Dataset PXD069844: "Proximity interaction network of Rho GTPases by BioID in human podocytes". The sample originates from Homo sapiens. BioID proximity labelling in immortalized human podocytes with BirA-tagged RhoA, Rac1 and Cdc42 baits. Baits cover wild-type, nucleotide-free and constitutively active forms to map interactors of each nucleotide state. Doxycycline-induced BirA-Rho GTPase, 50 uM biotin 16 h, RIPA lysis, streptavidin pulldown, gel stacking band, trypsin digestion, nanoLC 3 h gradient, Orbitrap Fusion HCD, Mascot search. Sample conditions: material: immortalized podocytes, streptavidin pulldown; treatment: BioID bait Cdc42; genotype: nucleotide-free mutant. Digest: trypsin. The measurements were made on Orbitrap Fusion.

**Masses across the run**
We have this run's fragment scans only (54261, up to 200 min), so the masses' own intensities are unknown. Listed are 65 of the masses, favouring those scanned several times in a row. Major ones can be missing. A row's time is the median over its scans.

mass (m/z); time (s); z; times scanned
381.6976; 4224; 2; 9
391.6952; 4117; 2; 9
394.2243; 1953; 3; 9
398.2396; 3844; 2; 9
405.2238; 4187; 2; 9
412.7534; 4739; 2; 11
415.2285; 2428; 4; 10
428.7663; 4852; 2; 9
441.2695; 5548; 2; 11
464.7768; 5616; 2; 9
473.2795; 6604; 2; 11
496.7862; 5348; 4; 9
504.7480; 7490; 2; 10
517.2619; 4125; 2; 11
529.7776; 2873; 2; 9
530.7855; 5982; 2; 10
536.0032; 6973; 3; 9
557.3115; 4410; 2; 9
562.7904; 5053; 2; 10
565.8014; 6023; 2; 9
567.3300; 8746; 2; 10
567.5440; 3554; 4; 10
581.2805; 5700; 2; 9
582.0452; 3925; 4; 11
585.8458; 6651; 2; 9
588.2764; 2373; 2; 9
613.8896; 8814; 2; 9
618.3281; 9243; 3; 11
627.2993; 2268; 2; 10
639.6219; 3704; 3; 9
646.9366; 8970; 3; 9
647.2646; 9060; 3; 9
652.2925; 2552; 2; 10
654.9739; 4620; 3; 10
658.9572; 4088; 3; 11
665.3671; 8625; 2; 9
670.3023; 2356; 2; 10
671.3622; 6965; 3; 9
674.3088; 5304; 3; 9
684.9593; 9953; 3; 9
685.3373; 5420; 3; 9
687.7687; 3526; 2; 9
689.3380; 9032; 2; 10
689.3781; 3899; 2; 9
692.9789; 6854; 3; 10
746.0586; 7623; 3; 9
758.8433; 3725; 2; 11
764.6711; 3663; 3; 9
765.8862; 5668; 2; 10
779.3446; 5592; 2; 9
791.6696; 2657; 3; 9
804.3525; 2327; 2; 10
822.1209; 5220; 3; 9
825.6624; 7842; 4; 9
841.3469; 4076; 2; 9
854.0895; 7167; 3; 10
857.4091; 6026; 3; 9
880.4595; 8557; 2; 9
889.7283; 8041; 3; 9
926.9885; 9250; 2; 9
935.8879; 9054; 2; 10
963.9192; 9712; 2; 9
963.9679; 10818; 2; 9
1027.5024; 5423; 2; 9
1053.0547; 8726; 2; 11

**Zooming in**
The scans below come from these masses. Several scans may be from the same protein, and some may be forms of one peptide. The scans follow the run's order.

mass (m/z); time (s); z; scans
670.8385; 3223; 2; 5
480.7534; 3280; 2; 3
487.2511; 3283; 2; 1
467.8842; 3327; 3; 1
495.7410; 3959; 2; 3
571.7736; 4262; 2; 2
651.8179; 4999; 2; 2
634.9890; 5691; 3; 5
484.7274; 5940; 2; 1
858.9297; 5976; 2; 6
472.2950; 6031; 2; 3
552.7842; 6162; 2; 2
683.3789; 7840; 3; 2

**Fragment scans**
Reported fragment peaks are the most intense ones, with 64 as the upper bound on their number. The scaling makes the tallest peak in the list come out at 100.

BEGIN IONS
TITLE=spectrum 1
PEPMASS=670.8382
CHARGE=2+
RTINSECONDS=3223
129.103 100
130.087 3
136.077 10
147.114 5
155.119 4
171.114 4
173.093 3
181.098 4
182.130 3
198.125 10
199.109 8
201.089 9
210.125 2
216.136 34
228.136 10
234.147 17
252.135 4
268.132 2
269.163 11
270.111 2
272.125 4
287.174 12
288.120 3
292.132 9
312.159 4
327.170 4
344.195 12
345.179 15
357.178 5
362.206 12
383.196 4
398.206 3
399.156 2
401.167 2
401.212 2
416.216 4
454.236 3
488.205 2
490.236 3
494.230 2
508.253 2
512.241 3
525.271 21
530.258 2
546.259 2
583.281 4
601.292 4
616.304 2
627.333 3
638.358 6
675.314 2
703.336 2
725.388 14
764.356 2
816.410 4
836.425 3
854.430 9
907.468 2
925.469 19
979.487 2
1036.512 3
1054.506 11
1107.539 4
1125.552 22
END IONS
Peak annotations: y1 (147.114) | y2 (234.147) | y3 (362.206) | y4 (525.271) | y5 (638.358) | y6 (725.388) | y7 (854.430) | y8 (925.469) | y9 (1054.506) | y10 (1125.552) | y11 2+ (627.333) | b2 (216.136) | b3 (287.174) | b4 (416.216) | b6 (616.304) | b7 (703.336) | b8 (816.410) | b9 (979.487) | b9 2+ (490.236) | b10 (1107.539) | y1-H2O (129.103) | y1-NH3 (130.087) | y3-H2O (344.195) | y3-NH3 (345.179) | y7-H2O (836.425) | y8-H2O (907.468) | y8-H2O 2+ (454.236) | y9-H2O (1036.512) | b2-H2O (198.125) | b2-NH3 (199.109) | b3-H2O (269.163) | b4-H2O (398.206) | AE-CO internal (173.093) | AE internal (201.089) | AES-H2O internal (270.111) | AEA internal (272.125) | AES internal (288.120) | YQ internal (292.132) | AEAE internal (401.167) | Y immonium (136.077)
Putative IDs:
1. SKAEAESLYQSK, probability 0.99
From: Keratin, type II cytoskeletal 1 (KRT1, P04264) (or a close relative), a common contaminant

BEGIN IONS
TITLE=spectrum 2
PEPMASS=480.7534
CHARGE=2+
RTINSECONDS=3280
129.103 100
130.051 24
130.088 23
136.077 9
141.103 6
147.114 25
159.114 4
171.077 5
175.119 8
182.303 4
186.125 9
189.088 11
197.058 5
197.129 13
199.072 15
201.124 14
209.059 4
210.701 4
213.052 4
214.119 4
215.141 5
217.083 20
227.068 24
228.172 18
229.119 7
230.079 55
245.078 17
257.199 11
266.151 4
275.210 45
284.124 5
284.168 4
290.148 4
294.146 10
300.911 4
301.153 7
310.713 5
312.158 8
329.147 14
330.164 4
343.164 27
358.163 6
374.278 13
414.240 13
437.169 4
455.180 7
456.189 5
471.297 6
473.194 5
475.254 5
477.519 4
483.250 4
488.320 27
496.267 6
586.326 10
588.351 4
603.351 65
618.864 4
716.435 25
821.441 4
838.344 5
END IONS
Peak annotations: y1 (147.114) | y2 (275.210) | y3 (374.278) | y4 (488.320) | y5 (603.351) | y6 (716.435) | b2 (245.078) | b3 (358.163) | b4 (473.194) | y1-H2O (129.103) | y1-NH3 (130.088) | y2-H2O (257.199) | y4-NH3 (471.297) | y5-NH3 (586.326) | y7-H2O 2+ (414.240) | b2-H2O (227.068) | b4-H2O (455.180) | a2 (217.083) | a3 (330.164) | NV-CO internal (186.125) | ID-CO internal (201.124) | NV internal (214.119) | VK internal (228.172) | ID internal (229.119) | DN internal (230.079) | DNV internal (329.147) | IDN internal (343.164)
Putative IDs:
1. (fo)-SEIDNVKK, probability 0.85
From: Keratin, type II cytoskeletal 1 (KRT1, P04264) (or a close relative), a common contaminant

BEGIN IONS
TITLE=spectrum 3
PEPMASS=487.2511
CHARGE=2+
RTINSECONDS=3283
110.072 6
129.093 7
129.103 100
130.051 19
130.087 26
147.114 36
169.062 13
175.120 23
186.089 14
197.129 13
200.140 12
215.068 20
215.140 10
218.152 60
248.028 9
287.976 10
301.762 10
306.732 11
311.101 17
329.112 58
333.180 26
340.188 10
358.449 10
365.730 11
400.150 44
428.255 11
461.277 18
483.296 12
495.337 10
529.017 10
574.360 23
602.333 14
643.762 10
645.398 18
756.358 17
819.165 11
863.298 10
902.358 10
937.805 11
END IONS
Peak annotations: y1 (147.114) | y2 (218.152) | y3 (333.180) | y4 (461.277) | y5 (574.360) | y6 (645.398) | b2 (215.068) | b3 (329.112) | b4 (400.150) | b7 (756.358) | y1-H2O (129.103) | y1-NH3 (130.087) | y2-H2O (200.140) | b3-H2O (311.101) | NA internal (186.089) | ALKD internal (428.255)
Putative IDs:
1. (fo)-GENALKDAK, probability 0.90
From: Keratin, type II cytoskeletal 1 (KRT1, P04264) (or a close relative), a common contaminant

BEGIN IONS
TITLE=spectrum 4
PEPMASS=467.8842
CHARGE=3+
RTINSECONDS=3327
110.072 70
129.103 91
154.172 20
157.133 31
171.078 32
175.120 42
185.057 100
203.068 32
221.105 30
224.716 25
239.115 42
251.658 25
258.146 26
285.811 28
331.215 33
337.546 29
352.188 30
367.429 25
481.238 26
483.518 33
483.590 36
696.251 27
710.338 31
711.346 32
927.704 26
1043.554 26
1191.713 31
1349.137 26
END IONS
Peak annotations: none
Putative IDs: unassigned

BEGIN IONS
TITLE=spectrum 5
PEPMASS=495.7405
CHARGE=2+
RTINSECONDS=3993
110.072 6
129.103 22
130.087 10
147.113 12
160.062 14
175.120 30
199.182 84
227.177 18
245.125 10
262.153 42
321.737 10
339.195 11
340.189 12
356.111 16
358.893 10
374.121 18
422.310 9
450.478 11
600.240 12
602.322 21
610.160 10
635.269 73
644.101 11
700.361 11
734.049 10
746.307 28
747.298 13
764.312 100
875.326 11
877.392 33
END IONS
Peak annotations: y1 (175.120) | y2 (262.153) | y5 (635.269) | y6 (764.312) | y7 (877.392) | b2 (227.177) | y2-NH3 (245.125) | y6-H2O (746.307) | a2 (199.182) | ES(fo)E-H2O internal (356.111) | ES(fo)E internal (374.121)
Putative IDs:
1. LLES(fo)EESR, probability 0.85
From: Keratin, type II cytoskeletal 79 (KRT79, Q5XKE5) (or a close relative), a common contaminant

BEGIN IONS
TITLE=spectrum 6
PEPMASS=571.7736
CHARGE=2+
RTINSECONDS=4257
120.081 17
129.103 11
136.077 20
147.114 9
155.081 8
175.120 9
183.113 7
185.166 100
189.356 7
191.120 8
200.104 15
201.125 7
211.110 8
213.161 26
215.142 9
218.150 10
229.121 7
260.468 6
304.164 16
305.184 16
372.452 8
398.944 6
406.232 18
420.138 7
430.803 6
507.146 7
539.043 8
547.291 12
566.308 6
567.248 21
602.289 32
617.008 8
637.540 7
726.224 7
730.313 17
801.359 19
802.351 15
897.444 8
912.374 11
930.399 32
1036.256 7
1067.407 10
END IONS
Peak annotations: y1 (147.114) | y2 (218.150) | y3 (305.184) | y4 (406.232) | y5 (567.248) | y6 (730.313) | y8 (930.399) | b2 (213.161) | y1-H2O (129.103) | y2-NH3 (201.125) | y8-H2O (912.374) | a2 (185.166) | Y immonium (136.077)
Putative IDs:
1. VIEAYC(cm)TSAK, probability 0.99
From: Rho guanine nucleotide exchange factor 7 (ARHGEF7, Q14155)

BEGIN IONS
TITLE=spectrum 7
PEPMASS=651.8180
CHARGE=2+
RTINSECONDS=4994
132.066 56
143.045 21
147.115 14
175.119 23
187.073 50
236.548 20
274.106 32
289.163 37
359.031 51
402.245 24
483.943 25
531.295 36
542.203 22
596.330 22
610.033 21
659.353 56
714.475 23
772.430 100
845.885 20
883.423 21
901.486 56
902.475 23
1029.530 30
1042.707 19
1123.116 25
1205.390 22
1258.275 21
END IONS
Peak annotations: none
Putative IDs: no peptide assigned

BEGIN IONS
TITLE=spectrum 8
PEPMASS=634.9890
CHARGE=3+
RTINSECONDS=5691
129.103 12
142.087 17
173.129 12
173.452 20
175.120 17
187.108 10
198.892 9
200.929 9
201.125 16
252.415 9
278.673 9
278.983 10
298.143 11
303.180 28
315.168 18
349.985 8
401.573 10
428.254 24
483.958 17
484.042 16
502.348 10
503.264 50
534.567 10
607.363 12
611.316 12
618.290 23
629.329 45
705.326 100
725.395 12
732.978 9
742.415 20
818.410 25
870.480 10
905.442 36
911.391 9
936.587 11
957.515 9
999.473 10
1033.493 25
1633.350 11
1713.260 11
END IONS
Peak annotations: y1 (175.120) | y2 (303.180) | y4 (503.264) | y5 (618.290) | y6 (705.326) | y7 (818.410) | y8 (905.442) | y9 (1033.493) | b2 (315.168) | b3 (428.254) | b5 (629.329) | b6 (742.415) | b7 (870.480) | b2-NH3 (298.143) | b5-H2O (611.316) | b6-NH3 (725.395) | IS-CO internal (173.129) | IS internal (201.125)
Putative IDs:
1. K(cm)QISNLQQSISDAEQR, probability 0.75
From: Keratin, type II cytoskeletal 1 (KRT1, P04264) (or a close relative), a common contaminant, if the peptide is right

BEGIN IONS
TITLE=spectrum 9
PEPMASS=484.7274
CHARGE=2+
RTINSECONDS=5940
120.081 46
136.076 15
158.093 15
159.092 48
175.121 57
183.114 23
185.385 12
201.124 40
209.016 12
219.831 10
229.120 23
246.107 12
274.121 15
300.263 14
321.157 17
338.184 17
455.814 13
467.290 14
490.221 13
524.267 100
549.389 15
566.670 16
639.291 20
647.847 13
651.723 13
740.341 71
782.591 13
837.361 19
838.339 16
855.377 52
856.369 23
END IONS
Peak annotations: y1 (175.121) | y2 (338.184) | y3 (524.267) | y4 (639.291) | y5 (740.341) | y6 (855.377) | b2 (229.120) | y1-NH3 (158.093) | y2-NH3 (321.157) | y6-H2O (837.361) | y6-NH3 (838.339) | a2 (201.124) | Y immonium (136.076) | W immonium (159.092)
Putative IDs:
1. IDTDWYR, probability 0.99
From: SH3 domain-containing protein 19 (SH3D19, Q5HYK7)

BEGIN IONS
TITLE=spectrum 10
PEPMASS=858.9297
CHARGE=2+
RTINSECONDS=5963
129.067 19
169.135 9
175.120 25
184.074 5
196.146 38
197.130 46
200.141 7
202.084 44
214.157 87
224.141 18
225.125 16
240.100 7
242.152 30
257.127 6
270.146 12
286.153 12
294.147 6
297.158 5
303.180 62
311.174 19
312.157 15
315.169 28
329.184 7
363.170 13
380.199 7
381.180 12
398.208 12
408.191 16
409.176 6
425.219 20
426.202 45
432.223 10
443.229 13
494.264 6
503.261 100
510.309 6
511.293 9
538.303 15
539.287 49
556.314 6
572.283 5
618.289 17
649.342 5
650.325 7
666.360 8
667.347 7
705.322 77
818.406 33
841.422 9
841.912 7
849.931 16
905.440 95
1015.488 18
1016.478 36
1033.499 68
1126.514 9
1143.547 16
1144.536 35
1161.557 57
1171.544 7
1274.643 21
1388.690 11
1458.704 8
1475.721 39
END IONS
Peak annotations: y1 (175.120) | y2 (303.180) | y3 (432.223) | y4 (503.261) | y5 (618.289) | y6 (705.322) | y7 (818.406) | y8 (905.440) | y9 (1033.499) | y10 (1161.557) | y11 (1274.643) | y12 (1388.690) | y13 (1475.721) | b2 (242.152) | b3 (329.184) | b4 (443.229) | b5 (556.314) | y2-NH3 (286.153) | y9-H2O (1015.488) | y9-NH3 (1016.478) | y10-H2O (1143.547) | y10-NH3 (1144.536) | y10-H2O 2+ (572.283) | y13-NH3 (1458.704) | b2-H2O (224.141) | b2-NH3 (225.125) | b3-H2O (311.174) | b3-NH3 (312.157) | b4-H2O (425.219) | b4-NH3 (426.202) | b5-H2O (538.303) | b5-NH3 (539.287) | b6-H2O (666.360) | b6-NH3 (667.347) | a2 (214.157) | p-H2O 2+ (849.931) | SN-H2O internal (184.074) | SN internal (202.084) | QQ internal (257.127) | ISN-H2O internal (297.158) | ISN internal (315.169)
Putative IDs:
1. QISNLQQSISDAEQR, probability 0.99
From: Keratin, type II cytoskeletal 1 (KRT1, P04264) (or a close relative), a common contaminant

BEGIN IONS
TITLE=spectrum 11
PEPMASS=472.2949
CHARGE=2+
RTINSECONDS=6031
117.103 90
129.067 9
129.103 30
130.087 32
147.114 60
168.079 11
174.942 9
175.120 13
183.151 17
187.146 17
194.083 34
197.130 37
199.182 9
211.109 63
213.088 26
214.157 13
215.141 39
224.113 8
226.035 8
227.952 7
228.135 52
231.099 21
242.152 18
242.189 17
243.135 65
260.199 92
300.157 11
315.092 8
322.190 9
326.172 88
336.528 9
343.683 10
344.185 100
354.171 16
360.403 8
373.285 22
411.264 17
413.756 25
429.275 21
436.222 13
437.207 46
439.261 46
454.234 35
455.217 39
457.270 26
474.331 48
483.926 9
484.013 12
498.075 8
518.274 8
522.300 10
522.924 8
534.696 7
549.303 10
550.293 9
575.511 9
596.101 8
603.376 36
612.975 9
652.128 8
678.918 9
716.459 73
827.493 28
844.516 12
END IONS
Peak annotations: y1 (147.114) | y2 (260.199) | y3 (373.285) | y4 (474.331) | y5 (603.376) | y6 (716.459) | y7 (844.516) | b2 (228.135) | y1-H2O (129.103) | y1-NH3 (130.087) | y2-H2O (242.189) | y7-NH3 (827.493) | y7-H2O 2+ (413.756) | b2-NH3 (211.109) | LET-H2O internal (326.172) | LET internal (344.185) | LETI internal (457.270)
Putative IDs:
1. VQLETIIK, probability 0.99
From: Epidermal growth factor receptor substrate 15-like 1 (EPS15L1, Q9UBC2)

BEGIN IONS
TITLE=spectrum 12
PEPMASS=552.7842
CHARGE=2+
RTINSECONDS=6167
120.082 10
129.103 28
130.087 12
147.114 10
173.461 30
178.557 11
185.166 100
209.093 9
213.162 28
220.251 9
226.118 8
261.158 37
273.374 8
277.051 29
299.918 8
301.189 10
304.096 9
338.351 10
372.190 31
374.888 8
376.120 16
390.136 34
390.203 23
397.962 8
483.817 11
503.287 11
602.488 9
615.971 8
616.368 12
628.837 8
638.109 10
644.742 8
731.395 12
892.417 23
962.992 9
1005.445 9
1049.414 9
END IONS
Peak annotations: y1 (147.114) | y2 (261.158) | y3 (390.203) | y4 (503.287) | y5 (616.368) | y6 (731.395) | y7 (892.417) | b2 (213.162) | y1-H2O (129.103) | y1-NH3 (130.087) | y3-H2O (372.190) | a2 (185.166) | C(cm)D internal (277.051) | VC(cm)D internal (376.120) | C(cm)DL internal (390.136)
Putative IDs:
1. IVC(cm)DLIENK, probability 0.99
From: Unconventional myosin-Ie (MYO1E, Q12965)

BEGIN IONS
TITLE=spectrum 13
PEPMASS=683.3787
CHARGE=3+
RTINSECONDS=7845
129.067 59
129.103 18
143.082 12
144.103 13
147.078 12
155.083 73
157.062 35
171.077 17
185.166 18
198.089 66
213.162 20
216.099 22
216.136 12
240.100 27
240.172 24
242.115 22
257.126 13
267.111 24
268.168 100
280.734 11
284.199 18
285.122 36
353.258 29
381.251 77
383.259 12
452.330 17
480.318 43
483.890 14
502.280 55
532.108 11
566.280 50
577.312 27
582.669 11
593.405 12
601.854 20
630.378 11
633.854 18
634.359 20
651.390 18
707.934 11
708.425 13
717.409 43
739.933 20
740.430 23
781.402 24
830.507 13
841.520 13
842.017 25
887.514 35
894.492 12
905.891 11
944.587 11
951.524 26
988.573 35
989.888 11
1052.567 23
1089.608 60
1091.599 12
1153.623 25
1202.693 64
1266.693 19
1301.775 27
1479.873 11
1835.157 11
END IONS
Peak annotations: y4 (566.280) | y6 (781.402) | y7 (894.492) | y8 (951.524) | y9 (1052.567) | y10 (1153.623) | y10 2+ (577.312) | y11 (1266.693) | y11 2+ (633.854) | y13 2+ (739.933) | b2 (129.067) | b3 (216.099) | y4-CH4SO (502.280) | y5-CH4SO (630.378) | y6-CH4SO (717.409) | y8-CH4SO (887.514) | y9-CH4SO (988.573) | y11-CH4SO 2+ (601.854) | y12-CH4SO (1301.775) | y13-CH4SO 2+ (707.934) | b3-H2O (198.089) | b4-H2O (285.122) | SPG internal (242.115) | PGI internal (268.168) | GIL internal (284.199) | PGIL internal (381.251) | PGILVL internal (593.405) | y11 2+ isotope (634.359) | y13 2+ isotope (740.430)
Putative IDs:
1. GASSPGILVLTTGLSKPFM(ox)R, probability 0.99
From: Rho guanine nucleotide exchange factor 7 (ARHGEF7, Q14155)

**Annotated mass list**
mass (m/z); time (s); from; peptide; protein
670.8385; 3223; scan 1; SKAEAESLYQSK; KRT1 (or a close relative), a contaminant
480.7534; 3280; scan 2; (fo)-SEIDNVKK; KRT1 (or a close relative), a contaminant
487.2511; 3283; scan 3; (fo)-GENALKDAK; KRT1 (or a close relative), a contaminant
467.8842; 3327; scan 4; unassigned; -
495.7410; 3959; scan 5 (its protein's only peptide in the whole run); LLES(fo)EESR; KRT79 (or a close relative), a contaminant (rests on one peptide)
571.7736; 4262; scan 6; VIEAYC(cm)TSAK; ARHGEF7
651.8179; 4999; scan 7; unassigned; -
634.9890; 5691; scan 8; K(cm)QISNLQQSISDAEQR (uncertain); KRT1 (or a close relative), a contaminant, if the peptide is right
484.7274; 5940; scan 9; IDTDWYR; SH3D19
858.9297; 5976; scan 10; QISNLQQSISDAEQR; KRT1 (or a close relative), a contaminant
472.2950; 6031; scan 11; VQLETIIK; EPS15L1
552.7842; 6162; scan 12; IVC(cm)DLIENK; MYO1E
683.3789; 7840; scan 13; GASSPGILVLTTGLSKPFM(ox)R; ARHGEF7

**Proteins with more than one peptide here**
- Scans 1, 2, 3 and 10: 4 peptides of Keratin, type II cytoskeletal 1 (KRT1, P04264), a common contaminant. These scans cover residues 365-376 and 410-441 of its 644 residues. Scan 8 may belong here too.
- Scans 6 and 13: 2 peptides of Rho guanine nucleotide exchange factor 7 (ARHGEF7, Q14155). These scans cover residues 390-409 and 716-725 of its 803 residues.